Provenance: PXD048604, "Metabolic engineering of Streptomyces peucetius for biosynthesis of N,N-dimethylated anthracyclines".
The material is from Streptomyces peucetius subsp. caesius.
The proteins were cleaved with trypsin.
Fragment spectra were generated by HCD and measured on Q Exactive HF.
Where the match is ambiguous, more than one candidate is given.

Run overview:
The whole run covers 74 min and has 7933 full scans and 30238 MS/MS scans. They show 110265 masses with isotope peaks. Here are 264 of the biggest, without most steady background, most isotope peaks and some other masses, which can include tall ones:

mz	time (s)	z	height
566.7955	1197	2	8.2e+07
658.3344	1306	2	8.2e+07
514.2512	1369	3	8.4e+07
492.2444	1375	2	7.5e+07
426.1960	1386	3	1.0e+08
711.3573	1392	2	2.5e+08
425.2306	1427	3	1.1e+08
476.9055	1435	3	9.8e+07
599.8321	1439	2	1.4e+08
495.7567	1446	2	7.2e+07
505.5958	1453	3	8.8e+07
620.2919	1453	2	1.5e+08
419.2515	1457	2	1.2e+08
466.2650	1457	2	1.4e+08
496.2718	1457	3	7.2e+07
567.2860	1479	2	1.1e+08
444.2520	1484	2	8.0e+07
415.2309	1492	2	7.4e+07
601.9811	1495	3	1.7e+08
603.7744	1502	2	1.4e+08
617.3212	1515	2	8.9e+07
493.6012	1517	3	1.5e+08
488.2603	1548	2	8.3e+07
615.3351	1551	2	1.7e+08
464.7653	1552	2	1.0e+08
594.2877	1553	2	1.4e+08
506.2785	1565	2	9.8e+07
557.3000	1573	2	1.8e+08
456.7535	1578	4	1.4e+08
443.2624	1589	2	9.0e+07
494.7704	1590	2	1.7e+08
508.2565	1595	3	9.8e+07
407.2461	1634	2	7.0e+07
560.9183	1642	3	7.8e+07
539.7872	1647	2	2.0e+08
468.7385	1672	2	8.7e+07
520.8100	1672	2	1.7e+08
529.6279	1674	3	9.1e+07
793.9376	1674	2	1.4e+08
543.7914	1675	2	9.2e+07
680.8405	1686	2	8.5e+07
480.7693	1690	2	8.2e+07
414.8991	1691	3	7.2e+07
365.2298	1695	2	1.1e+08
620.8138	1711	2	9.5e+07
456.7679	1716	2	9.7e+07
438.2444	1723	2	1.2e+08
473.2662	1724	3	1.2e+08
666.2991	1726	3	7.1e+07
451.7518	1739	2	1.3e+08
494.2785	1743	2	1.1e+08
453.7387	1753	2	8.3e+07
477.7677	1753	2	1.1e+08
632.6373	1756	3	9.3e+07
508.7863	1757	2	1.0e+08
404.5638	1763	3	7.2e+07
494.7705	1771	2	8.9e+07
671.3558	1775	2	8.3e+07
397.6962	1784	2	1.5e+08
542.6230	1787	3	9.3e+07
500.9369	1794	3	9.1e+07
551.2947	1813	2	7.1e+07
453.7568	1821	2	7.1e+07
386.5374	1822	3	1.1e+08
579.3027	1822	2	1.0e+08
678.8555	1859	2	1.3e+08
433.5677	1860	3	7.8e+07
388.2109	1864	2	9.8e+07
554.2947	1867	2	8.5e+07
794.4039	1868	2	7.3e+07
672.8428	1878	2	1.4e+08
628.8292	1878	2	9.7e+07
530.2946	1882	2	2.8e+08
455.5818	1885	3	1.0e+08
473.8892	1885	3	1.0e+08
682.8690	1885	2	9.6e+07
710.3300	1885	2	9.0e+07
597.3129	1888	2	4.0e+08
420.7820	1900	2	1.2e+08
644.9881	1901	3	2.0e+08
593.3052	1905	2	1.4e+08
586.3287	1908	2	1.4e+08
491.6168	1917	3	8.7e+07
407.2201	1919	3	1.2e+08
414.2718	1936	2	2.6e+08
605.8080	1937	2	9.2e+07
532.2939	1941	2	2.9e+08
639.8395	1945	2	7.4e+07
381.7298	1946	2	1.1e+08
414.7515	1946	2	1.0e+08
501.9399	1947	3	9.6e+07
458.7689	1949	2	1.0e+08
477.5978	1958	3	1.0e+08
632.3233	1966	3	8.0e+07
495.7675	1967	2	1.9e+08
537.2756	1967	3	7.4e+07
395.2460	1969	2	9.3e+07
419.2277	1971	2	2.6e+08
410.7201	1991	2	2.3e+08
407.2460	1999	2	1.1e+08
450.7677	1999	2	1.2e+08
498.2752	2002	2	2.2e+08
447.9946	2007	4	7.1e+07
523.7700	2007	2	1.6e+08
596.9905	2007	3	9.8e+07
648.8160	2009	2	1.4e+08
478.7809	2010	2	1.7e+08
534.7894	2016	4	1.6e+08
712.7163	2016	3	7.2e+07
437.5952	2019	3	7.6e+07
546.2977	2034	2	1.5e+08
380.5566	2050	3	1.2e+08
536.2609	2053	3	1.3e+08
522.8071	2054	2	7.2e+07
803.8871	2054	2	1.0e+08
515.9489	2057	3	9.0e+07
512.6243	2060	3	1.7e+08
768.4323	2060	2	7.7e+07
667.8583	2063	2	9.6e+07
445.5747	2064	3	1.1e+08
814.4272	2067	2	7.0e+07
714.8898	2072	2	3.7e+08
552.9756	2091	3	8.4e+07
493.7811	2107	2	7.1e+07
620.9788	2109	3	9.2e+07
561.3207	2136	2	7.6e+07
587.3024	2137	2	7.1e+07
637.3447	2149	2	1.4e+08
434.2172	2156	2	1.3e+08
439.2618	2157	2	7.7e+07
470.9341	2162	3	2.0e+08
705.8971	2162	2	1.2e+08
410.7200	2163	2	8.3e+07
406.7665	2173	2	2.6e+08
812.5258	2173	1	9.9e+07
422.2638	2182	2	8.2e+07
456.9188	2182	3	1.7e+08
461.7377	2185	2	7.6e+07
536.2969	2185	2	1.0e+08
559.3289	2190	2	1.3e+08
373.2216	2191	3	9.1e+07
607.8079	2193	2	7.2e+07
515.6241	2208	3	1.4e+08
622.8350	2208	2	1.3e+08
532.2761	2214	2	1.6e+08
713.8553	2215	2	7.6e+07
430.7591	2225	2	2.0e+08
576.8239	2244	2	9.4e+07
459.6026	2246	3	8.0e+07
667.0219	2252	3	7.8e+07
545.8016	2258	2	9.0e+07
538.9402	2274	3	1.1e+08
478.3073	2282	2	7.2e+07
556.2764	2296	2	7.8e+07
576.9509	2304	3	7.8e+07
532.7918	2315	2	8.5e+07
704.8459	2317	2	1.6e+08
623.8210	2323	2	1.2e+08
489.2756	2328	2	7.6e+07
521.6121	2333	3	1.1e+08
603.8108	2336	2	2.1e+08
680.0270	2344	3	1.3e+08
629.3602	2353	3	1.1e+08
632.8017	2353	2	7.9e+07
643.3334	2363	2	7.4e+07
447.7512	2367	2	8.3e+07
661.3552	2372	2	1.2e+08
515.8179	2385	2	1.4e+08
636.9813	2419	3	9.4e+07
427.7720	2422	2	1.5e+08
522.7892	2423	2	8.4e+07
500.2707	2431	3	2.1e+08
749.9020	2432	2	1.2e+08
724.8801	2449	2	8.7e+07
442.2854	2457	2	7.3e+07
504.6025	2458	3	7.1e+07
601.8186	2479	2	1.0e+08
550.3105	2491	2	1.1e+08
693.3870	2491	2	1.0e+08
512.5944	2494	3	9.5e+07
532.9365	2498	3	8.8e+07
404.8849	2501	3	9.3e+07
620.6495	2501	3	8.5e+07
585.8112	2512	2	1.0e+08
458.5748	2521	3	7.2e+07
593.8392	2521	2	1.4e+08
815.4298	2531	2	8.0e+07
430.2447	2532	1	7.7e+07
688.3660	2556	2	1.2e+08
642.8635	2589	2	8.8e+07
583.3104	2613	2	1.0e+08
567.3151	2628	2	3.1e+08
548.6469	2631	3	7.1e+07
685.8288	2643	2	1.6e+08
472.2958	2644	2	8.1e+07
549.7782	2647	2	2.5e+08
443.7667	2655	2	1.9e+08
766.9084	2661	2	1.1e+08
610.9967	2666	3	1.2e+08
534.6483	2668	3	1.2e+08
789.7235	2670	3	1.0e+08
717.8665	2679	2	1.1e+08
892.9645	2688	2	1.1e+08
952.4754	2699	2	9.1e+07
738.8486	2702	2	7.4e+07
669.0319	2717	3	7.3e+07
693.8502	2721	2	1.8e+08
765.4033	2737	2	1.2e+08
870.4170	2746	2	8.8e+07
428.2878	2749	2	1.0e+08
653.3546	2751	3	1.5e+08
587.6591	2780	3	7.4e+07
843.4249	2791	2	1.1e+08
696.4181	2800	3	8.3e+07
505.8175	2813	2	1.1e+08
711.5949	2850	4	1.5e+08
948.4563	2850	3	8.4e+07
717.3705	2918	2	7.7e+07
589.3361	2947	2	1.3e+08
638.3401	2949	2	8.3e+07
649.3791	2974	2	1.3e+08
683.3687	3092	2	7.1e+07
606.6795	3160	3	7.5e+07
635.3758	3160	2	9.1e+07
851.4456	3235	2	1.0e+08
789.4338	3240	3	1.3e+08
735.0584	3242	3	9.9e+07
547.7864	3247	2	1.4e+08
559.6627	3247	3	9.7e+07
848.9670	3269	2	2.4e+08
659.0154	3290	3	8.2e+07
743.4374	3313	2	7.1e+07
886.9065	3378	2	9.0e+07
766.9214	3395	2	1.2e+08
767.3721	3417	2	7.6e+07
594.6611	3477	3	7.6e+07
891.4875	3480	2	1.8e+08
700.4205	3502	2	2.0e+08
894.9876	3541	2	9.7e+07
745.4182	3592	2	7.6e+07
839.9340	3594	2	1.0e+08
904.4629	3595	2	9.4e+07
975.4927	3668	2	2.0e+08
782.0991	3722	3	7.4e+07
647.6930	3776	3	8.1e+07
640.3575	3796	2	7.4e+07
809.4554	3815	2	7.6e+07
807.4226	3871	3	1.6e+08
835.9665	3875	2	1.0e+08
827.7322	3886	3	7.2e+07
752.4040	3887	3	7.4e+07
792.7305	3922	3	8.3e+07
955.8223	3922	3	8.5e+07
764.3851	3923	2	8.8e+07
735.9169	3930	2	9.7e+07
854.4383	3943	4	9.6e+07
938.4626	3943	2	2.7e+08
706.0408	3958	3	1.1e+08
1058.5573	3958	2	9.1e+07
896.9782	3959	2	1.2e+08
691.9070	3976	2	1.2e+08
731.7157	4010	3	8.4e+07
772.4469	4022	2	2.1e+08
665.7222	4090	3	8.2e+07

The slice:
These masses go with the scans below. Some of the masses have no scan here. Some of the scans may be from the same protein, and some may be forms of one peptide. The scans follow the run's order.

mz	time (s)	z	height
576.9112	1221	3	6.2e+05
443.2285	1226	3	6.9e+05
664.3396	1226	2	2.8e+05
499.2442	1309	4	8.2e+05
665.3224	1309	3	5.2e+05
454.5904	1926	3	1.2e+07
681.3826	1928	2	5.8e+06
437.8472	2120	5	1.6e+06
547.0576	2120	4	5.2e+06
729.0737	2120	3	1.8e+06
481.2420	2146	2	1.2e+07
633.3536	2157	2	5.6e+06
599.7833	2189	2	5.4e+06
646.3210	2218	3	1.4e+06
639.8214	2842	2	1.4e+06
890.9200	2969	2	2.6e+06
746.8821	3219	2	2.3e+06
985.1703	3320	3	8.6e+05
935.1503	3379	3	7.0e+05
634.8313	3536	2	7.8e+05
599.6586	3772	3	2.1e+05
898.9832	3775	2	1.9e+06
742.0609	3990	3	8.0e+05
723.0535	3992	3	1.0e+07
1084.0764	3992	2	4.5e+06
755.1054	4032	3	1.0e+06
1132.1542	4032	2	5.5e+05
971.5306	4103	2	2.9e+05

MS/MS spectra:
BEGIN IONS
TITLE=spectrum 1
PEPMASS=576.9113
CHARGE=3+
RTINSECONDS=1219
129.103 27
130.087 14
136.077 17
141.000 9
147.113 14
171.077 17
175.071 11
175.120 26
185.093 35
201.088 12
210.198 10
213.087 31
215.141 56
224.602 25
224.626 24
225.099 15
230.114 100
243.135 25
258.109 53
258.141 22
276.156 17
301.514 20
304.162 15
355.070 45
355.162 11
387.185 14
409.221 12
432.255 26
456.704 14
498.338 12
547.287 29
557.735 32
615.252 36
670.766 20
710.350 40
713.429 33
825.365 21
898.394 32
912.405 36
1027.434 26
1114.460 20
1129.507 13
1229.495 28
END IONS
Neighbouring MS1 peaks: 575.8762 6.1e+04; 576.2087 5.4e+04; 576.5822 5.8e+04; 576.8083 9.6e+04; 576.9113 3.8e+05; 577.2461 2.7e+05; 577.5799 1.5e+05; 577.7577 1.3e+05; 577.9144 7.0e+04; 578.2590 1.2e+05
Likeliest peptide: not identified

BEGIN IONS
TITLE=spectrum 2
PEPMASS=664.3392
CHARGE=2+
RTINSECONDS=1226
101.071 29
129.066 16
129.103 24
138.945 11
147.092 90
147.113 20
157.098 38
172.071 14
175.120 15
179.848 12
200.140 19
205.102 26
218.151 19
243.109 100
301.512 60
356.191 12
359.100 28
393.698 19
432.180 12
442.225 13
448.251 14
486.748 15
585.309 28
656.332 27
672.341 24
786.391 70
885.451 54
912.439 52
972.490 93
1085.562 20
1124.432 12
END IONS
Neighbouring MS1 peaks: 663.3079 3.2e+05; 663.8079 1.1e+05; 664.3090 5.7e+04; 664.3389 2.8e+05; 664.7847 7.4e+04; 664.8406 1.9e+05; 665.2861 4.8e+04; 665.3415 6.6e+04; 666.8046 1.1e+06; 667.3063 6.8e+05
Likeliest peptide: AGNLSVNSHSSVR
Chance of being right: 99%
Not ruled out: none in contention
Source protein: Aldehyde dehydrogenase family protein (OGH68_06725, A0ABY6I5C3)
Fragment matches: a2 = 101.071 | b2 = 129.066 | internal-GN = 172.071 | y1 = 175.120 | b3 = 243.109 | b4 = 356.191 | y7++ = 393.698 | y4 = 448.251 | y9++ = 486.748 | y5 = 585.309 | b7 = 656.332 | y6 = 672.341 | y7 = 786.391 | y8 = 885.451 | y9 = 972.490 | y10 = 1085.562

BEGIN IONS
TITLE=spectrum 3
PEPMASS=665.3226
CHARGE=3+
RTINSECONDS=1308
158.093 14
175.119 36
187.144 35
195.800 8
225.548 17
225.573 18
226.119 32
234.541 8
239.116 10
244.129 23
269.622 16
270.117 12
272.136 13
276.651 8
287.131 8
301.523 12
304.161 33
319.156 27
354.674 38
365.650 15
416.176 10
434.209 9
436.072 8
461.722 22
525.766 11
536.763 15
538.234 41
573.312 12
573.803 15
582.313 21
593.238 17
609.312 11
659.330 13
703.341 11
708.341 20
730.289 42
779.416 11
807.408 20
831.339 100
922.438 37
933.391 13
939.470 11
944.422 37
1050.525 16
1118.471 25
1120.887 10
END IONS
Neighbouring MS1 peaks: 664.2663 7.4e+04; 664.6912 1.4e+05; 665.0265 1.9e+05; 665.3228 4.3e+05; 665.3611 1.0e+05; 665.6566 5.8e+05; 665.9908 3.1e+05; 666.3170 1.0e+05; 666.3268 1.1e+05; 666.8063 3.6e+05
Likeliest peptide: RDEHVAVDKITHC[+57.0215]EER
Chance of being right: 99%
Not ruled out: none in contention
Fragment matches: y1-NH3 = 158.093 | y1 = 175.119 | internal-DK = 244.129 | b4++ = 269.622 | b2 = 272.136 | y2-NH3 = 287.131 | y2 = 304.161 | b5++ = 319.156 | b6++ = 354.674 | y5++ = 365.650 | y6++ = 416.176 | b8++ = 461.722 | b9++ = 525.766 | y8++ = 536.763 | b4 = 538.234 | b10-H2O++ = 573.312 | b10-NH3++ = 573.803 | b10++ = 582.313 | y4 = 593.238 | b6 = 708.341 | y5 = 730.289 | a7 = 779.416 | b7 = 807.408 | y6 = 831.339 | b8 = 922.438 | y7 = 944.422 | b9 = 1050.525

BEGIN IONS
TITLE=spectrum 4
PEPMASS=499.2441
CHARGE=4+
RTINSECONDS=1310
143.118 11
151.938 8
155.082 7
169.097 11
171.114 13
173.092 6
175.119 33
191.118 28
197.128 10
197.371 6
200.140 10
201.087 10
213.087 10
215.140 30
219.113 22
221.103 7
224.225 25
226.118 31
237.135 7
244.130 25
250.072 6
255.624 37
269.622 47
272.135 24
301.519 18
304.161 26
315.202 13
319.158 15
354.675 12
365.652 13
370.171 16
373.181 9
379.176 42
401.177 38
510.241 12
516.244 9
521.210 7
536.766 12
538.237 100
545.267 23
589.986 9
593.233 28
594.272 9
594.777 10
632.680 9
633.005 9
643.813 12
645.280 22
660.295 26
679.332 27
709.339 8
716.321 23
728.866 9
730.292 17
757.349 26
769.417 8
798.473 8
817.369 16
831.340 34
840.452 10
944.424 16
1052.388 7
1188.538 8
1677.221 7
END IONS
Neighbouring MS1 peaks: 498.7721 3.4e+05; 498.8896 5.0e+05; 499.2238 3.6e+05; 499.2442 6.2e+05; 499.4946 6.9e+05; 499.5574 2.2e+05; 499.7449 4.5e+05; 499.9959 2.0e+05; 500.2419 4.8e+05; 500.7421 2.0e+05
The same neutral mass as scan 3, at another charge and at about the same time. The peaks in common include scan 3's y1, y2, y4, y5, y5++, y6, y7 and y8++.
Likeliest peptide: RDEHVAVDKITHC[+57.0215]EER
Chance of being right: 99%
Not ruled out: none in contention
Fragment matches: internal-VA-CO = 143.118 | internal-VA = 171.114 | y1 = 175.119 | internal-IT-H2O = 197.128 | internal-IT = 215.140 | internal-HV = 237.135 | internal-DK = 244.130 | b4++ = 269.622 | b2 = 272.135 | y2 = 304.161 | b5++ = 319.158 | b6++ = 354.675 | y5++ = 365.652 | a3 = 373.181 | b3 = 401.177 | a4 = 510.241 | b4-NH3 = 521.210 | y8++ = 536.766 | b4 = 538.237 | y4 = 593.233 | y9++ = 594.272 | y9++ M+1 = 594.777 | y10++ = 643.813 | y11++ = 679.332 | y12++ = 728.866 | y5 = 730.292 | y6 = 831.340 | y7 = 944.424

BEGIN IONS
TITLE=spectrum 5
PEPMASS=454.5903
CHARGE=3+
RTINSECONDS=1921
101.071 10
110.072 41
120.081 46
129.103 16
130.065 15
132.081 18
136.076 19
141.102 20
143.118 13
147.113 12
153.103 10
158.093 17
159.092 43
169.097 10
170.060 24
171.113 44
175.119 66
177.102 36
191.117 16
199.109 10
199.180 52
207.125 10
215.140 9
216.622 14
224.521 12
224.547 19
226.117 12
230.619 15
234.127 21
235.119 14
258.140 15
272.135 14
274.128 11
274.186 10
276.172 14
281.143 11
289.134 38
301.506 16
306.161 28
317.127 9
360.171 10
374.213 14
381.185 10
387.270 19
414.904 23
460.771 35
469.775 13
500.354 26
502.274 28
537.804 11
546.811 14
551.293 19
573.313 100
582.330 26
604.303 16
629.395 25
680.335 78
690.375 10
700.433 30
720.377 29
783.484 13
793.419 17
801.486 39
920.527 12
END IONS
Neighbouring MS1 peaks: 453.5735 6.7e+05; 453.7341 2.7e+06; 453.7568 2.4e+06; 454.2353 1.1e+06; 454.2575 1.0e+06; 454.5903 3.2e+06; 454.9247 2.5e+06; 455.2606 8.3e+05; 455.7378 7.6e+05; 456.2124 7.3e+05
Likeliest peptide: TPAGPHTAELIVR
Chance of being right: 99%
Not ruled out: none in contention
Source protein: 3-dehydroquinate synthase (aroB, A0ABY6I278)
Fragment matches: H immonium = 110.072 | y1-NH3 = 158.093 | a2 = 171.113 | y1 = 175.119 | b2 = 199.109 | internal-PAG = 226.117 | b6-H2O++ = 272.135 | y2 = 274.186 | b6++ = 281.143 | y3 = 387.270 | y8-H2O++ = 460.771 | y8++ = 469.775 | y4 = 500.354 | y10-H2O++ = 537.804 | y10++ = 546.811 | y11++ = 582.330 | y5 = 629.395 | y6 = 700.433 | y7 = 801.486 | y8-H2O = 920.527

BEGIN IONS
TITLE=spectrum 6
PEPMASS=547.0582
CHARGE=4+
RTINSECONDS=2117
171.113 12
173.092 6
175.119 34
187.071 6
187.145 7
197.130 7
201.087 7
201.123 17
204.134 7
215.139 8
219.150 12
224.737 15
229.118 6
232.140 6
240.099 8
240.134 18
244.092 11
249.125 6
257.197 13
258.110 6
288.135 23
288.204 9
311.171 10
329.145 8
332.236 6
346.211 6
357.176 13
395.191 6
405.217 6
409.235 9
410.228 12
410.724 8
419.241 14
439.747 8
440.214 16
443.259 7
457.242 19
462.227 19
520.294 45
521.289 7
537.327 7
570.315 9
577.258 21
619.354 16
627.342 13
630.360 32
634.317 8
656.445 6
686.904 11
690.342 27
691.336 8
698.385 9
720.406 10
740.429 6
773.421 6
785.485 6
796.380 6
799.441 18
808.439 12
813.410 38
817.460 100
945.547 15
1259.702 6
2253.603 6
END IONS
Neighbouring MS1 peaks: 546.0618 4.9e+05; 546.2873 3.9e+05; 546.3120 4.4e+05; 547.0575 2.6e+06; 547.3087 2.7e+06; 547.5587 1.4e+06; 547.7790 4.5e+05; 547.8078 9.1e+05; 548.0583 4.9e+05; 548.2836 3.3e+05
Likeliest peptide: KAEQLGADLGEKKPTVTMLR
Chance of being right: 99%
Not ruled out: none in contention
Fragment matches: internal-LG = 171.113 | internal-AE-CO = 173.092 | y1 = 175.119 | internal-AD = 187.071 | internal-AE = 201.087 | internal-TV = 201.123 | internal-DL = 229.118 | internal-EQ-H2O = 240.099 | internal-GAD = 244.092 | internal-KK = 257.197 | internal-EQ = 258.110 | y2 = 288.204 | b3-H2O = 311.171 | internal-AEQ = 329.145 | internal-LGAD = 357.176 | y7++ = 409.235 | y3 = 419.241 | b4-NH3 = 440.214 | internal-GEKK = 443.259 | b4 = 457.242 | y4 = 520.294 | y9++ = 537.327 | b5 = 570.315 | y5 = 619.354 | b6 = 627.342 | y11++ = 630.360 | y12++ = 686.904 | b7 = 698.385 | y6 = 720.406 | b8-NH3 = 796.380 | y7-H2O = 799.441 | y15++ = 808.439 | b8 = 813.410 | y7 = 817.460 | y8 = 945.547 | y11 = 1259.702

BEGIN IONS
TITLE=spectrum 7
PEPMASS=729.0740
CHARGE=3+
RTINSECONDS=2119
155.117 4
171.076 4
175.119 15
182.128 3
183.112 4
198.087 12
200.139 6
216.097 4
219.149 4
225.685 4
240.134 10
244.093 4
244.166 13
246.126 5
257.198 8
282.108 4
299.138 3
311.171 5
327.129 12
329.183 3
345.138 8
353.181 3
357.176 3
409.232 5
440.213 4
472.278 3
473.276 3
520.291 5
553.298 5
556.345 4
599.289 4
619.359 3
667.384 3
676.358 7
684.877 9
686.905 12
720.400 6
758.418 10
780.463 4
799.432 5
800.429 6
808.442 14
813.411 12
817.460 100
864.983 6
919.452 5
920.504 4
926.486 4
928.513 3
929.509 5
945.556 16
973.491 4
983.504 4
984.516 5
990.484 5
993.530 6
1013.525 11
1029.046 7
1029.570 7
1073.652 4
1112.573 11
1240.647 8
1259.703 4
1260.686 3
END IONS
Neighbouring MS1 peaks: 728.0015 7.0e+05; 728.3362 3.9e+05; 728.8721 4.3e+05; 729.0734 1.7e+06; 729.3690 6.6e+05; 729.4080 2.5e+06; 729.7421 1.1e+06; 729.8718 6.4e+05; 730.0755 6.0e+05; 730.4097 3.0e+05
Same neutral mass as scan 6, in a different charge state and at about the same time. Recurring here: scan 6's y5, y6, y7, y7++, y8, y11, y12++ and y15++.
Likeliest peptide: KAEQLGADLGEKKPTVTMLR
Chance of being right: 99%
Not ruled out: none in contention
Fragment matches: y1 = 175.119 | b2-H2O = 182.128 | b2-NH3 = 183.112 | b2 = 200.139 | internal-GAD = 244.093 | internal-KK = 257.198 | b3-H2O = 311.171 | b3 = 329.183 | internal-LGAD = 357.176 | y7++ = 409.232 | b4-NH3 = 440.213 | y8++ = 473.276 | y4 = 520.291 | b5-NH3 = 553.298 | y5 = 619.359 | b13-NH3++ = 676.358 | b13++ = 684.877 | y12++ = 686.905 | y6 = 720.400 | y15-H2O++ = 799.432 | y7-NH3 = 800.429 | y15++ = 808.442 | b8 = 813.411 | y7 = 817.460 | y16++ = 864.983 | y17-NH3++ = 920.504 | b9 = 926.486 | y8-NH3 = 928.513 | y8 = 945.556 | b10 = 983.504 | y18-H2O++ = 984.516 | y18++ = 993.530 | y19++ = 1029.046 | y9 = 1073.652 | b11 = 1112.573 | b12 = 1240.647 | y11 = 1259.703

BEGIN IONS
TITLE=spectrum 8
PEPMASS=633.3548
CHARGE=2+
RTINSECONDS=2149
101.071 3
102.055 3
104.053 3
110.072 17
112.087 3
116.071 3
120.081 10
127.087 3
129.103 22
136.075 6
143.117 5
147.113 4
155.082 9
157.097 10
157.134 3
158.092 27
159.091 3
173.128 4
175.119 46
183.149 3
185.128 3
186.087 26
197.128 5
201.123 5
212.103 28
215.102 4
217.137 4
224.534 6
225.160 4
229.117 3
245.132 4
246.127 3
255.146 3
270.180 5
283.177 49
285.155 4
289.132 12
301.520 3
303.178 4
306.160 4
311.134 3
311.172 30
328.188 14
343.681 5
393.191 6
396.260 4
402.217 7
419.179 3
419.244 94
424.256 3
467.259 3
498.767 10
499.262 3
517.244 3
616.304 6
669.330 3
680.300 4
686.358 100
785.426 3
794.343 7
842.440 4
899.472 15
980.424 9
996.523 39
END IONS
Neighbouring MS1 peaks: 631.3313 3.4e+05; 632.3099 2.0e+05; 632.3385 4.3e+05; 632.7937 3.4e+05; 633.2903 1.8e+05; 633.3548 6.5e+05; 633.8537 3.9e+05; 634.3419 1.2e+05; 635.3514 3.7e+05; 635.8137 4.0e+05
Likeliest peptide: GVLPGGVPGTQAGR
Chance of being right: 99%
Not ruled out: none in contention
Fragment matches: Q immonium = 101.071 | R-NH3 immonium = 112.087 | a2 = 129.103 | b2 = 157.097 | y1-NH3 = 158.092 | y1 = 175.119 | internal-PGG = 212.103 | b3 = 270.180 | y3 = 303.178 | internal-PGGV = 311.172 | y7++ = 343.681 | a5 = 396.260 | b5 = 424.256 | y11++ = 498.767 | y7-NH3 = 669.330 | y7 = 686.358 | y8 = 785.426 | y9 = 842.440 | y10 = 899.472 | y11 = 996.523

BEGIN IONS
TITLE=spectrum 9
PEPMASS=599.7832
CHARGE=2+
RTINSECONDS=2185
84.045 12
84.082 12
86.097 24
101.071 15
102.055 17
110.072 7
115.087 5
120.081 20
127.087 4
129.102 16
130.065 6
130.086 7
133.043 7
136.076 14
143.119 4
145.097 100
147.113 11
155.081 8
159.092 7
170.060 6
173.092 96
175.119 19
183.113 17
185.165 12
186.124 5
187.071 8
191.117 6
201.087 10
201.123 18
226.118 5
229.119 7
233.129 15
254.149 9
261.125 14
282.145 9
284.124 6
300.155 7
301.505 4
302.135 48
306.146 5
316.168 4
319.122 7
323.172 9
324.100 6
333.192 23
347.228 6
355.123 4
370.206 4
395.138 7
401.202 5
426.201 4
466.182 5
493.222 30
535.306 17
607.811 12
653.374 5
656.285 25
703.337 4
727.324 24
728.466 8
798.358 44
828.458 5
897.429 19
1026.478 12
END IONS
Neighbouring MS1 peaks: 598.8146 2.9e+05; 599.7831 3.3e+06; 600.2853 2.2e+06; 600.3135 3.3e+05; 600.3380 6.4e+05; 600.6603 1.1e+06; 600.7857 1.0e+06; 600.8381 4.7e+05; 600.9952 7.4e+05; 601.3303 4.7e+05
Likeliest peptide: TAEVAAYC[+57.0215]WK
Chance of being right: 99%
Not ruled out: none in contention
Source protein: 3-dehydroquinate synthase (aroB, A0ABY6I278)
Fragment matches: E-H2O immonium = 84.045 | K-NH3 immonium = 84.082 | E immonium = 102.055 | y1-H2O = 129.102 | y1-NH3 = 130.086 | C(cam) immonium = 133.043 | Y immonium = 136.076 | a2 = 145.097 | y1 = 147.113 | b2-H2O = 155.081 | W immonium = 159.092 | b2 = 173.092 | internal-AE = 201.087 | internal-EV-CO = 201.123 | internal-EV = 229.119 | internal-AEV-H2O = 282.145 | b3-H2O = 284.124 | internal-AEV = 300.155 | b3 = 302.135 | internal-AAY = 306.146 | y2-NH3 = 316.168 | internal-YC[+57.0215] = 324.100 | y2 = 333.192 | internal-AYC[+57.0215] = 395.138 | b4 = 401.202 | y3 = 493.222 | y4 = 656.285 | y5 = 727.324 | y6 = 798.358 | y7 = 897.429 | y8 = 1026.478

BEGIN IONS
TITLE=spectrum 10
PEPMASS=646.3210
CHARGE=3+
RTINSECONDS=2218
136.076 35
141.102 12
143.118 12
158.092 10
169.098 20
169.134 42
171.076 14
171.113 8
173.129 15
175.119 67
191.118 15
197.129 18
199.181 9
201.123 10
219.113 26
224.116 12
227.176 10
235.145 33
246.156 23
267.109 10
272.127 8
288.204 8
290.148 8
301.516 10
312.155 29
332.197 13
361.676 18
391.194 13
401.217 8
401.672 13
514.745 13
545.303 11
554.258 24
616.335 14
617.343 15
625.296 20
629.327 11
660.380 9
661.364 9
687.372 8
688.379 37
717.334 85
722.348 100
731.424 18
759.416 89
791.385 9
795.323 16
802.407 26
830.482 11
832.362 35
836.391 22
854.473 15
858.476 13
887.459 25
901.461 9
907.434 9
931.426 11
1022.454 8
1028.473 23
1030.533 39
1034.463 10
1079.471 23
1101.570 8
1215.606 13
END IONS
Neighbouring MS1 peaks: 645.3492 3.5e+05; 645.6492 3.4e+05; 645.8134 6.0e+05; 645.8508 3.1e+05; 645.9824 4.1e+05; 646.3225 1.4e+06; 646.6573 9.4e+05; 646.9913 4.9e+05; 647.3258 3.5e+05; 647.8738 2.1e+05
Likeliest peptide: IREFAAAVGDANPAYTDR
Chance of being right: 99%
Not ruled out: none in contention
Fragment matches: Y immonium = 136.076 | internal-PA-CO = 141.102 | internal-AV-CO = 143.118 | y1-NH3 = 158.092 | internal-PA = 169.098 | internal-AV = 171.113 | y1 = 175.119 | b3-H2O++ = 191.118 | internal-FA = 219.113 | internal-VGD = 272.127 | y2 = 290.148 | y6++ = 361.676 | y3 = 391.194 | y4 = 554.258 | b5 = 617.343 | y5 = 625.296 | a6 = 660.380 | b6 = 688.379 | y6 = 722.348 | a7 = 731.424 | b7 = 759.416 | y7 = 836.391 | y8 = 907.434 | y9 = 1022.454 | b10 = 1030.533 | y10 = 1079.471 | b11 = 1101.570 | b12 = 1215.606

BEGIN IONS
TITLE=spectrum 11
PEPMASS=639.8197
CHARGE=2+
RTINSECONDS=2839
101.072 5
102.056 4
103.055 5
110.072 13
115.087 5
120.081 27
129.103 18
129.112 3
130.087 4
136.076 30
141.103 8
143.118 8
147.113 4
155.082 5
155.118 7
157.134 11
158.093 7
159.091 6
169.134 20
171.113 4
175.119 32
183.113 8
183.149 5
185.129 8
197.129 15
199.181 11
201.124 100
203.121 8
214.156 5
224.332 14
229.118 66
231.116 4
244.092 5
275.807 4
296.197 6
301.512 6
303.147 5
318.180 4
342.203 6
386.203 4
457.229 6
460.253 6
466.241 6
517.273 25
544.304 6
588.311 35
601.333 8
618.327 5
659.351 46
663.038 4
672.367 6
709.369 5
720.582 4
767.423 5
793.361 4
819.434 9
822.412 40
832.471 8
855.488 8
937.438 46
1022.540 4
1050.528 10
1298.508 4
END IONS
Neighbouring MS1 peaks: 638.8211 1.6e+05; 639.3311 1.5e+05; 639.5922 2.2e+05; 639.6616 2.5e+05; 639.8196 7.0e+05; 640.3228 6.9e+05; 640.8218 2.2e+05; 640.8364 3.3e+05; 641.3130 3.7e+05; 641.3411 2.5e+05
Likeliest peptide: DLLDYAAGGVER
Chance of being right: 99%
Not ruled out: none in contention
Source protein: Aldehyde dehydrogenase family protein (OGH68_06725, A0ABY6I5C3)
Fragment matches: E immonium = 102.056 | Y immonium = 136.076 | y1-NH3 = 158.093 | y1 = 175.119 | a2 = 201.124 | b2 = 229.118 | b3 = 342.203 | y3-NH3 = 386.203 | b4 = 457.229 | y4 = 460.253 | y5 = 517.273 | y6 = 588.311 | y7 = 659.351 | y8 = 822.412 | y9 = 937.438 | y10 = 1050.528

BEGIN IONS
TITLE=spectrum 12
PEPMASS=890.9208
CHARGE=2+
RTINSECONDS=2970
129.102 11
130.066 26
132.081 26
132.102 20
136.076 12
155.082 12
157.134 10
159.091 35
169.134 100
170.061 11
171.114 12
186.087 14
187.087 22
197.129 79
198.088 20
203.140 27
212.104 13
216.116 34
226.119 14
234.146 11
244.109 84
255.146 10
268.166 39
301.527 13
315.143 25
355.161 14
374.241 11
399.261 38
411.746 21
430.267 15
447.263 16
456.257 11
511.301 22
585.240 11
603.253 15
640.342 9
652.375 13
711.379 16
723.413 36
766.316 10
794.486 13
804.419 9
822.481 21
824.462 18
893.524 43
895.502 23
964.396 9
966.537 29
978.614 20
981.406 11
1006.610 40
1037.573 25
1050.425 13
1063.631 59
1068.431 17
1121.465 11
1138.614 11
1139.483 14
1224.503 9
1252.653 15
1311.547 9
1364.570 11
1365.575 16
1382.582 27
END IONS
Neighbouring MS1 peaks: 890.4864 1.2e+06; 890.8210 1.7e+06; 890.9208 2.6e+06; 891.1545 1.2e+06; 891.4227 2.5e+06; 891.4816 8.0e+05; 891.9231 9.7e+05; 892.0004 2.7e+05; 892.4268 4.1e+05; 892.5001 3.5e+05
Likeliest peptide: GWASNTYSGHYSAPVAL
Chance of being right: 85%
Not ruled out: something else (prob. 15%)
Fragment matches: y1 = 132.102 | Y immonium = 136.076 | W immonium = 159.091 | y2 = 203.140 | a2 = 216.116 | b2 = 244.109 | internal-APV = 268.166 | b3 = 315.143 | y4 = 399.261 | b11 = 1224.503 | b12 = 1311.547 | b13-H2O = 1364.570 | b13-H2O M+1 = 1365.575 | b13 = 1382.582

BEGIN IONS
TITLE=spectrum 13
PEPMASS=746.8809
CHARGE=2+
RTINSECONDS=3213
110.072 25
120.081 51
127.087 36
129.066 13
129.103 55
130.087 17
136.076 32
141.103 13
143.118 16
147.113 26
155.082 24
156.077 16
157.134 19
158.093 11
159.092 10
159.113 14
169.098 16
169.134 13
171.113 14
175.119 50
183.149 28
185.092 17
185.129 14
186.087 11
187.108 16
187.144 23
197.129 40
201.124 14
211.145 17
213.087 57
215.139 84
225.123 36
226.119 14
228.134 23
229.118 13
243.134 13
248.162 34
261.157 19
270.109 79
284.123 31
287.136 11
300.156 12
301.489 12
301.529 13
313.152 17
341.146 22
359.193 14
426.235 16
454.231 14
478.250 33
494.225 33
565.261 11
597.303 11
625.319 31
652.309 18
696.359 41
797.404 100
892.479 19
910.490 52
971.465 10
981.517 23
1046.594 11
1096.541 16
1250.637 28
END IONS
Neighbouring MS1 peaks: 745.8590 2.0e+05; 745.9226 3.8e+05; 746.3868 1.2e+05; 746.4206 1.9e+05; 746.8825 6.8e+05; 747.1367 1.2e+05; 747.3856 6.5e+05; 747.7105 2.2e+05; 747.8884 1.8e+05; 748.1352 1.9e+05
Likeliest peptide: ELGPDALTAFTETK
Chance of being right: 99%
Not ruled out: none in contention
Source protein: Aldehyde dehydrogenase family protein (OGH68_06725, A0ABY6I5C3)
Fragment matches: F immonium = 120.081 | internal-GP-CO = 127.087 | y1-H2O = 129.103 | y1-NH3 = 130.087 | internal-LG-CO = 143.118 | y1 = 147.113 | internal-GP = 155.082 | internal-AL-CO = 157.134 | internal-LG = 171.113 | internal-PD-CO = 185.092 | internal-AL = 185.129 | internal-PD = 213.087 | a2 = 215.139 | b2-H2O = 225.123 | b2 = 243.134 | y2 = 248.162 | internal-GPD = 270.109 | internal-PDA = 284.123 | b3 = 300.156 | internal-GPDA = 341.146 | y3-H2O = 359.193 | y4 = 478.250 | b5-H2O = 494.225 | b6-H2O = 565.261 | y11++ = 597.303 | y5 = 625.319 | b7 = 696.359 | b8 = 797.404 | y8-H2O = 892.479 | y8 = 910.490 | y9 = 981.517 | y10 = 1096.541 | y12 = 1250.637

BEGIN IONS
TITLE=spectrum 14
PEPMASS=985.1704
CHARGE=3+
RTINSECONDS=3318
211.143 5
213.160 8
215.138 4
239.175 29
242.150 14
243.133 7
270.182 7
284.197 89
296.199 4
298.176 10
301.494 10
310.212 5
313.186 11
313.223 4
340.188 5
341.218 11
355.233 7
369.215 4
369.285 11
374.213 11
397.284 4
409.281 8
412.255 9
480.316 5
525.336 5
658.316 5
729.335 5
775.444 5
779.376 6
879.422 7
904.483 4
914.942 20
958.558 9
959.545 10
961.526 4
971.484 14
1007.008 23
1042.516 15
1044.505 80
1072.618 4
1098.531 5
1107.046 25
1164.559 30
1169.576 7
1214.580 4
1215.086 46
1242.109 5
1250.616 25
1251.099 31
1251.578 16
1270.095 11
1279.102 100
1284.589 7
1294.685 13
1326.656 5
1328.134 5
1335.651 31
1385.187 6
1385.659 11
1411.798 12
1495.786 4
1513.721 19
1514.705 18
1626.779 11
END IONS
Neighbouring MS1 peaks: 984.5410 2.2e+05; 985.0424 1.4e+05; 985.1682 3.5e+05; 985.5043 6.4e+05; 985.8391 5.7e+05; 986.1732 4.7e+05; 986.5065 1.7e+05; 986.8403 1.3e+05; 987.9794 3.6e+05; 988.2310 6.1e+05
Likeliest peptide: LAVLGATDEAAIAAELERDPSATGQEGAAR
Chance of being right: 99%
Not ruled out: none in contention
Fragment matches: internal-VL = 213.160 | internal-EL-CO = 215.138 | internal-LGA = 242.150 | internal-EL = 243.133 | internal-VLG = 270.182 | b3 = 284.197 | internal-AVLG = 341.218 | a4 = 369.285 | y4 = 374.213 | b4 = 397.284 | b6 = 525.336 | y13++ = 658.316 | y15++ = 779.376 | y17++ = 879.422 | y18++ = 914.942 | y19++ = 971.484 | y20++ = 1007.008 | y21++ = 1042.516 | y11 = 1044.505 | y22-NH3++ = 1098.531 | y22++ = 1107.046 | y23++ = 1164.559 | y24++ = 1215.086 | y25-NH3++ = 1242.109 | y25++ = 1250.616 | y26-H2O++ = 1270.095 | y26++ = 1279.102 | y27-H2O++ = 1326.656 | y27++ = 1335.651 | y28++ = 1385.187

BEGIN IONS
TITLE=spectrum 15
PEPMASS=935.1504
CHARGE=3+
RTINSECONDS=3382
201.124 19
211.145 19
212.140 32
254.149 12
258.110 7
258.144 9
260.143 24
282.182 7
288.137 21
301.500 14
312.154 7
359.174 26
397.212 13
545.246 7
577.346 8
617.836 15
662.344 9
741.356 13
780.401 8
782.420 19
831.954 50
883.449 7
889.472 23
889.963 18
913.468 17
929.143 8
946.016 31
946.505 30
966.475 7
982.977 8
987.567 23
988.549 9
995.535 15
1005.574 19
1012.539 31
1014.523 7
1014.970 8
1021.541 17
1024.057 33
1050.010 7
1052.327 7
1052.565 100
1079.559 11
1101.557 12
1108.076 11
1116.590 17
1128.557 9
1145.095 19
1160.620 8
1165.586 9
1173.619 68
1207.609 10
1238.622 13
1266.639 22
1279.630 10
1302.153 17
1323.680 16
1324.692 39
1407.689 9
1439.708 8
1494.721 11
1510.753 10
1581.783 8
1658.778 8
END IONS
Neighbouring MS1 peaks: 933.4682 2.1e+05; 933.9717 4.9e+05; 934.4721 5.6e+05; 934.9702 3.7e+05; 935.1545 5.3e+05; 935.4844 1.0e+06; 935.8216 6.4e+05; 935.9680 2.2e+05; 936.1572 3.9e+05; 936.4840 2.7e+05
Likeliest peptide: VTAGEGGQGGVLDVSLEGRPYPLQFTR
Chance of being right: 99%
Not ruled out: none in contention
Fragment matches: b2 = 201.124 | internal-PL = 211.145 | b3-H2O = 254.149 | internal-AGE = 258.110 | y10++ = 617.836 | y13++ = 782.420 | y14++ = 831.954 | b19-NH3++ = 883.449 | y15++ = 889.472 | precursor-H2O+++ = 929.143 | y16++ = 946.016 | y17++ = 995.535 | y8 = 1021.541 | y18++ = 1024.057 | y19++ = 1052.565 | y20-NH3++ = 1108.076 | y20++ = 1116.590 | y21++ = 1145.095 | y9-NH3 = 1160.620 | y22++ = 1173.619 | y24++ = 1266.639 | y25++ = 1302.153

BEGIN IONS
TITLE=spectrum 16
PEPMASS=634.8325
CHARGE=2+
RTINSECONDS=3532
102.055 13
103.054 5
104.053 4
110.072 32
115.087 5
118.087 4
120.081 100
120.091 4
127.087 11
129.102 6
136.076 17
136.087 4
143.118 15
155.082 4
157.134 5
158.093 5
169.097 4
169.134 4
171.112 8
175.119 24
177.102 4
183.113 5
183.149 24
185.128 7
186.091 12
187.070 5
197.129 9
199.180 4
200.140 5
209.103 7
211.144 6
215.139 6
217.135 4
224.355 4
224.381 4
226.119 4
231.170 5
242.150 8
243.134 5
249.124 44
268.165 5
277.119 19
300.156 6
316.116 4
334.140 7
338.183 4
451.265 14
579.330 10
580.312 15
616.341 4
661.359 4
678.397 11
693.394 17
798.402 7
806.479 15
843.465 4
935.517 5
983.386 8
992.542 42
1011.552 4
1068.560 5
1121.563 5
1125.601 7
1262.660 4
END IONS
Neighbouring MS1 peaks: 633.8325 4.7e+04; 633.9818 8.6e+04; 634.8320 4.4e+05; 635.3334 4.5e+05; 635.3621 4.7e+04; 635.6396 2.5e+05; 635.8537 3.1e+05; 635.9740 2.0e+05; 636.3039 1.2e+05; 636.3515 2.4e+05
Likeliest peptide: FEGELLEYLR
Chance of being right: 99%
Not ruled out: none in contention
Fragment matches: E immonium = 102.055 | F immonium = 120.081 | Y immonium = 136.076 | y1-NH3 = 158.093 | y1 = 175.119 | internal-EG = 187.070 | internal-EL-CO = 215.139 | internal-EL = 243.134 | a2 = 249.124 | b2 = 277.119 | internal-GEL = 300.156 | internal-EGE = 316.116 | b3 = 334.140 | y3 = 451.265 | y4 = 580.312 | y5 = 693.394 | y6 = 806.479 | y7 = 935.517 | y8 = 992.542

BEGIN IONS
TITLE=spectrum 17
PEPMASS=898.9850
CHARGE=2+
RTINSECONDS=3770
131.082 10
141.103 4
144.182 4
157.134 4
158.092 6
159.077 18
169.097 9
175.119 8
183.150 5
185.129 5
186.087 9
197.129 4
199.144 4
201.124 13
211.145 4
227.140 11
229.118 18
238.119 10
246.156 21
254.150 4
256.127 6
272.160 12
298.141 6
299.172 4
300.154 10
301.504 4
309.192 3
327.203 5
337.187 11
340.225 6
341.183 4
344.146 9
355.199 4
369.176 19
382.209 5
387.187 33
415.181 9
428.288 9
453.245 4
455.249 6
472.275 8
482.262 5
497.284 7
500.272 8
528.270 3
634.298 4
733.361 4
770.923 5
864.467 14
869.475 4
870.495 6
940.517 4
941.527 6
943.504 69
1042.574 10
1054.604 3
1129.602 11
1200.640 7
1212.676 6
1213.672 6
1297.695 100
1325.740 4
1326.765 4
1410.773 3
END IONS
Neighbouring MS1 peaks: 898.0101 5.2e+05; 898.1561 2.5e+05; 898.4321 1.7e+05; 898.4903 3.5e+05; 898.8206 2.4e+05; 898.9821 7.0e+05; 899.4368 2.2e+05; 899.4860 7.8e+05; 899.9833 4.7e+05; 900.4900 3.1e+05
Likeliest peptide: SALDLPASVPIVLC[+57.0215]DAR
Chance of being right: 99%
Not ruled out: none in contention
Fragment matches: a2 = 131.082 | internal-PA-CO = 141.103 | internal-AL-CO = 157.134 | y1-NH3 = 158.092 | b2 = 159.077 | internal-PA = 169.097 | y1 = 175.119 | internal-LP-CO = 183.150 | internal-AL = 185.129 | internal-VP = 197.129 | internal-LD-CO = 201.124 | internal-LP = 211.145 | internal-LD = 229.118 | internal-PAS-H2O = 238.119 | y2 = 246.156 | b3-H2O = 254.150 | internal-PAS = 256.127 | b3 = 272.160 | internal-ALD = 300.154 | internal-PASV = 355.199 | b4-H2O = 369.176 | b4 = 387.187 | a5 = 472.275 | b5-H2O = 482.262 | b5 = 500.272 | y5 = 634.298 | y6 = 733.361 | y8 = 943.504 | y9 = 1042.574 | y10 = 1129.602 | y11 = 1200.640 | y12 = 1297.695 | y13 = 1410.773

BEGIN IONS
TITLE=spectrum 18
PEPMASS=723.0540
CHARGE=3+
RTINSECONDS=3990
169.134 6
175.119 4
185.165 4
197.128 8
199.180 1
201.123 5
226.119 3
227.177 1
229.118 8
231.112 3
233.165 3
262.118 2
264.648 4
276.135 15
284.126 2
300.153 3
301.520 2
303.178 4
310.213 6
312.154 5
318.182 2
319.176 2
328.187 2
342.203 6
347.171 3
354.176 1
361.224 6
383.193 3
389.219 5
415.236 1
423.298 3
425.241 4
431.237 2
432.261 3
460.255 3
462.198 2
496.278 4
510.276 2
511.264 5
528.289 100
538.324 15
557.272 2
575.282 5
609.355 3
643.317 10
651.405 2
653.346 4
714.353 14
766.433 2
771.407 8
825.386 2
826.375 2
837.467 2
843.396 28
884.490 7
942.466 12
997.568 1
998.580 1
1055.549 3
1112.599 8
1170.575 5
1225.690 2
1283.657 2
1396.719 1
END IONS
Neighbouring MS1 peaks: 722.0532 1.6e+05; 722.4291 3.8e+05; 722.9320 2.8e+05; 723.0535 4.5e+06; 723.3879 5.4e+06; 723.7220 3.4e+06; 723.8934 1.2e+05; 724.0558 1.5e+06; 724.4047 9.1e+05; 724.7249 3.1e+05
Likeliest peptide: AGFIADPVILDLVEADPQGAR
Chance of being right: 99%
Not ruled out: none in contention
Source protein: 3-dehydroquinate synthase (aroB, A0ABY6I278)
Fragment matches: internal-PV-CO = 169.134 | y1 = 175.119 | internal-PV = 197.128 | internal-IL-CO = 199.180 | internal-LD-CO = 201.123 | internal-PQ = 226.119 | internal-IL = 227.177 | internal-LD = 229.118 | y5++ = 264.648 | b3 = 276.135 | internal-ADP = 284.126 | internal-IAD = 300.153 | y3 = 303.178 | internal-PVI = 310.213 | internal-DPV = 312.154 | internal-GFI = 318.182 | internal-DLV = 328.187 | internal-ILD = 342.203 | internal-PQGA = 354.176 | a4 = 361.224 | internal-ADPV = 383.193 | b4 = 389.219 | internal-PVIL = 423.298 | internal-DPVI = 425.241 | y4 = 431.237 | a5 = 432.261 | b5 = 460.255 | y5-NH3 = 511.264 | y5 = 528.289 | internal-PVILD = 538.324 | b6-H2O = 557.272 | b6 = 575.282 | y6 = 643.317 | internal-PVILDL = 651.405 | y7 = 714.353 | b8 = 771.407 | y8-H2O = 825.386 | y8-NH3 = 826.375 | y8 = 843.396 | b9 = 884.490 | y9 = 942.466 | b10 = 997.568 | b10 M+1 = 998.580 | y10 = 1055.549 | b11 = 1112.599 | y11 = 1170.575 | b12 = 1225.690 | y12 = 1283.657

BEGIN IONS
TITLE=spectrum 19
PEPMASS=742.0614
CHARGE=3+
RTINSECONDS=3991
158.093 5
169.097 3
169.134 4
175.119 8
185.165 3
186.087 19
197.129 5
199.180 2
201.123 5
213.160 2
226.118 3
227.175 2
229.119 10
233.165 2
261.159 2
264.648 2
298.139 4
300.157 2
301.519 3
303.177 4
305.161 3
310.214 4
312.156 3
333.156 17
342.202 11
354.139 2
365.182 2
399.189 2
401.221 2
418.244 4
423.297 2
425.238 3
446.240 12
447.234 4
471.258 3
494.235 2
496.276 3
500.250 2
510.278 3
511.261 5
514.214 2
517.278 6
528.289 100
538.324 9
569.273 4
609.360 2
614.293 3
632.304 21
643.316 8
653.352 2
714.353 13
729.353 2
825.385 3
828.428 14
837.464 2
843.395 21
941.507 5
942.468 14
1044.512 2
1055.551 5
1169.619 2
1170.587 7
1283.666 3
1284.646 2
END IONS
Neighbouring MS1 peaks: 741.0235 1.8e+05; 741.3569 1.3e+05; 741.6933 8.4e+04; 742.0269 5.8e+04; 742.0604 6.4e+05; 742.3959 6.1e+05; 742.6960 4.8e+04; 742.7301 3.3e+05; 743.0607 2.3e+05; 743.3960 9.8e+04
Relative to scan 18, this peptide measures about 57.02 Da heavier. Recurring here: that scan's y5, y5++, y6, y7, y8, y9, y10 and y12. Moved by the same mass: scan 18's b3 to 333.156, b4 to 446.240, b5 to 517.278, b6 to 632.304, b8 to 828.428.
Likeliest peptide: [+57.0215]-AGFIADPVILDLVEADPQGAR
Chance of being right: 75%
Not ruled out: something else (prob. 25%)
Source protein: 3-dehydroquinate synthase (aroB, A0ABY6I278), if the peptide is right
Fragment matches: a2 = 158.093 | internal-PV-CO = 169.134 | y1 = 175.119 | internal-VI-CO = 185.165 | b2 = 186.087 | internal-PV = 197.129 | internal-IL-CO = 199.180 | internal-LD-CO = 201.123 | internal-VI = 213.160 | internal-PQ = 226.118 | internal-IL = 227.175 | internal-LD = 229.119 | internal-FI-CO = 233.165 | internal-FI = 261.159 | y5++ = 264.648 | internal-IAD = 300.157 | y3 = 303.177 | a3 = 305.161 | internal-PVI = 310.214 | internal-DPV = 312.156 | b3 = 333.156 | internal-ILD = 342.202 | a4 = 418.244 | internal-PVIL = 423.297 | internal-DPVI = 425.238 | b4 = 446.240 | y5-NH3 = 511.261 | b5 = 517.278 | y5 = 528.289 | internal-PVILD = 538.324 | b6-H2O = 614.293 | b6 = 632.304 | y6 = 643.316 | y7 = 714.353 | b7 = 729.353 | y8-H2O = 825.385 | b8 = 828.428 | y8 = 843.395 | b9 = 941.507 | y9 = 942.468 | y10 = 1055.551 | b11 = 1169.619 | y12 = 1283.666

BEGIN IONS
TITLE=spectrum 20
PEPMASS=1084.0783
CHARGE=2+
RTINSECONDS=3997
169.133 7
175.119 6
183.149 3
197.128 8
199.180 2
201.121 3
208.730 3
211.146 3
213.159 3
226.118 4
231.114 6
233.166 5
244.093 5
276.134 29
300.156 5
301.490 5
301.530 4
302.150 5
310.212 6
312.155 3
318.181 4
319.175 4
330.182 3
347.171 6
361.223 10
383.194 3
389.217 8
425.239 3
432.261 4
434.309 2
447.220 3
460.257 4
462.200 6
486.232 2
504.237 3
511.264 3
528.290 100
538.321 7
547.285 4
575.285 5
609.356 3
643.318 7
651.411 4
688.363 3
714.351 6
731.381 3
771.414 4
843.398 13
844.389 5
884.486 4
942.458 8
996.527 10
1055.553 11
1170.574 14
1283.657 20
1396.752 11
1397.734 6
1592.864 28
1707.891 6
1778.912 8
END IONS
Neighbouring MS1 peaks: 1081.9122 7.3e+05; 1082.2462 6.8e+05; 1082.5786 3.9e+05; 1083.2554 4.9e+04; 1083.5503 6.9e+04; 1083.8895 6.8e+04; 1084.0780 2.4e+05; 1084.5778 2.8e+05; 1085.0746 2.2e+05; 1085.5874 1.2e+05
The same neutral mass as scan 18, at another charge and at about the same time. Recurring here: scan 18's y5, y6, y7, y8, y9, y10, y11 and y12.
Likeliest peptide: AGFIADPVILDLVEADPQGAR
Chance of being right: 99%
Not ruled out: none in contention
Source protein: 3-dehydroquinate synthase (aroB, A0ABY6I278)
Fragment matches: internal-PV-CO = 169.133 | y1 = 175.119 | internal-PV = 197.128 | internal-VI = 213.159 | internal-PQ = 226.118 | b3 = 276.134 | internal-IAD = 300.156 | internal-PVI = 310.212 | internal-DPV = 312.155 | internal-GFI = 318.181 | a4 = 361.223 | internal-ADPV = 383.194 | b4 = 389.217 | internal-DPVI = 425.239 | a5 = 432.261 | b5 = 460.257 | y5-NH3 = 511.264 | y5 = 528.290 | internal-PVILD = 538.321 | a6 = 547.285 | b6 = 575.285 | y6 = 643.318 | internal-PVILDL = 651.411 | y7 = 714.351 | b8 = 771.414 | y8 = 843.398 | b9 = 884.486 | y9 = 942.458 | y10 = 1055.553 | y11 = 1170.574 | y12 = 1283.657 | y13 = 1396.752 | y15 = 1592.864 | y16 = 1707.891 | y17 = 1778.912

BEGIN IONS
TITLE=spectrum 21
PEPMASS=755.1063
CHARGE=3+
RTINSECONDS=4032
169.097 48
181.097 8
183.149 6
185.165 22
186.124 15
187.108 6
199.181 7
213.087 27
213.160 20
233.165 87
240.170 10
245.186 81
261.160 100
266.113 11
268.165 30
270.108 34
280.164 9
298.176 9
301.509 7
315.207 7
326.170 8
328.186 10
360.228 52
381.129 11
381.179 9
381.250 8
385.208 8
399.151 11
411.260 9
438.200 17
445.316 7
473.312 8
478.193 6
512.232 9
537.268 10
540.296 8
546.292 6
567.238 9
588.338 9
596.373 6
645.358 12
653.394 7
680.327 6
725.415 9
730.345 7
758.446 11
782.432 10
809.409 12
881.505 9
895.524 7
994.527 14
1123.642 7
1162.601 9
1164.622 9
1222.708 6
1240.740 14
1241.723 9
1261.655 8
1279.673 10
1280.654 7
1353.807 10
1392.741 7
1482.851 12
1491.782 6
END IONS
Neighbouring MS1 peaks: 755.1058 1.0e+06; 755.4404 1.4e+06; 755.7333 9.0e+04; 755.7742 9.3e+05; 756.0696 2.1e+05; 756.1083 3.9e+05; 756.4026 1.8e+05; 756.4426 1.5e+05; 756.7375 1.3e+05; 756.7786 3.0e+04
Likeliest peptide: FIVLDGLGKPTVLEGPDPAVLL
Chance of being right: 90%
Not ruled out: none in contention
Source protein: 3-dehydroquinate synthase (aroB, A0ABY6I278)
Fragment matches: internal-PA = 169.097 | internal-IV-CO = 185.165 | internal-GK = 186.124 | internal-PD = 213.087 | internal-IV = 213.160 | a2 = 233.165 | y2 = 245.186 | b2 = 261.160 | internal-PAV = 268.165 | internal-GPD = 270.108 | internal-PTV-H2O = 280.164 | internal-PTV = 298.176 | internal-VLD = 328.186 | b3 = 360.228 | internal-PDPA = 381.179 | internal-PAVL = 381.250 | internal-VLDG = 385.208 | internal-EGPD = 399.151 | internal-PTVL = 411.260 | a4 = 445.316 | b4 = 473.312 | b5 = 588.338 | b6 = 645.358 | b7 = 758.446 | b11-H2O = 1123.642 | b12-H2O = 1222.708 | b12 = 1240.740 | b13 = 1353.807 | b14 = 1482.851

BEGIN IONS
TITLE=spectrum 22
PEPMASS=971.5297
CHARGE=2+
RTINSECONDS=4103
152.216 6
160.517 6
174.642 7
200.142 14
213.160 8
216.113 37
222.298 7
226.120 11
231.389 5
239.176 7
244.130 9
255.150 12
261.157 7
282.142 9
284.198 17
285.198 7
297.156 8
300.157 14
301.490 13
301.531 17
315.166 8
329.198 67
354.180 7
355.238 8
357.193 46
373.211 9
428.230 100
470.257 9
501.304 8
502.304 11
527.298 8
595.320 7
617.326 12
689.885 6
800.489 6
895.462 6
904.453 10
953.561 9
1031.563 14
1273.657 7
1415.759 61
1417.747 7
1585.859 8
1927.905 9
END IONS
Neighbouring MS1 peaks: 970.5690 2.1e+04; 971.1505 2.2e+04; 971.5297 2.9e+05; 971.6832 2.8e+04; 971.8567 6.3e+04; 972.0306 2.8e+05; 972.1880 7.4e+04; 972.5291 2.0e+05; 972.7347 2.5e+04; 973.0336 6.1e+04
Likeliest peptide: [+57.0215]-WIAVPTTVLGMVDAAVGGK
Chance of being right: 40%
Not ruled out: something else (prob. 60%)
Source protein: 3-dehydroquinate synthase (aroB, A0ABY6I278), if the peptide is right
Fragment matches: internal-VL = 213.160 | a1 = 216.113 | y3-NH3 = 244.130 | y3 = 261.157 | internal-IAV = 284.198 | internal-PTT = 300.157 | a2 = 329.198 | b2 = 357.193 | b3 = 428.230 | y6 = 502.304 | b4 = 527.298 | y7 = 617.326 | y10 = 904.453 | y15 = 1415.759 | y17 = 1585.859

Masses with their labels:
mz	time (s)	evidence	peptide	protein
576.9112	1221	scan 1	not assigned	-
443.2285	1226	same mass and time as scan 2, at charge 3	AGNLSVNSHSSVR	Aldehyde dehydrogenase family protein (A0ABY6I5C3)
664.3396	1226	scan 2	AGNLSVNSHSSVR	Aldehyde dehydrogenase family protein (A0ABY6I5C3)
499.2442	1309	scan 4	RDEHVAVDKITHC[+57.0215]EER	-
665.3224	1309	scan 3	RDEHVAVDKITHC[+57.0215]EER	-
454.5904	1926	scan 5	TPAGPHTAELIVR	aroB
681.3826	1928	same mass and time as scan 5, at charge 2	TPAGPHTAELIVR	aroB
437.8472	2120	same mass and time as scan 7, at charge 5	KAEQLGADLGEKKPTVTMLR	-
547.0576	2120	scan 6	KAEQLGADLGEKKPTVTMLR	-
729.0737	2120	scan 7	KAEQLGADLGEKKPTVTMLR	-
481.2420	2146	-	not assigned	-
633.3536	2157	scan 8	GVLPGGVPGTQAGR	-
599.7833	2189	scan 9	TAEVAAYC[+57.0215]WK	aroB
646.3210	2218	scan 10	IREFAAAVGDANPAYTDR	-
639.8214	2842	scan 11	DLLDYAAGGVER	Aldehyde dehydrogenase family protein (A0ABY6I5C3)
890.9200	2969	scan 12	GWASNTYSGHYSAPVAL	-
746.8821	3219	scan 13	ELGPDALTAFTETK	Aldehyde dehydrogenase family protein (A0ABY6I5C3)
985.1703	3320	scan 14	LAVLGATDEAAIAAELERDPSATGQEGAAR	-
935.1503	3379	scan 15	VTAGEGGQGGVLDVSLEGRPYPLQFTR	-
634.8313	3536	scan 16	FEGELLEYLR	-
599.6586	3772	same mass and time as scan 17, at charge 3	SALDLPASVPIVLC[+57.0215]DAR	-
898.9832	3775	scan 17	SALDLPASVPIVLC[+57.0215]DAR	-
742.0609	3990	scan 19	[+57.0215]-AGFIADPVILDLVEADPQGAR (uncertain)	aroB, if the peptide is right
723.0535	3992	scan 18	AGFIADPVILDLVEADPQGAR	aroB
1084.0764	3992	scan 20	AGFIADPVILDLVEADPQGAR	aroB
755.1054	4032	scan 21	FIVLDGLGKPTVLEGPDPAVLL	aroB
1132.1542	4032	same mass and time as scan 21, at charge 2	FIVLDGLGKPTVLEGPDPAVLL	aroB
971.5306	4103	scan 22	[+57.0215]-WIAVPTTVLGMVDAAVGGK (only a guess)	aroB, if the peptide is right

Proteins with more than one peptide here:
- Scans 2, 11 and 13: 3 peptides of Aldehyde dehydrogenase family protein (OGH68_06725, A0ABY6I5C3). These scans cover residues 92-103, 406-418 and 434-447 of its 455 residues.
- Scans 5, 9, 18, 20 and 21: 4 peptides of 3-dehydroquinate synthase (aroB, A0ABY6I278). These scans cover residues 82-91, 193-226 and 335-356 of its 364 residues. Scans 19 and 22 may belong here too.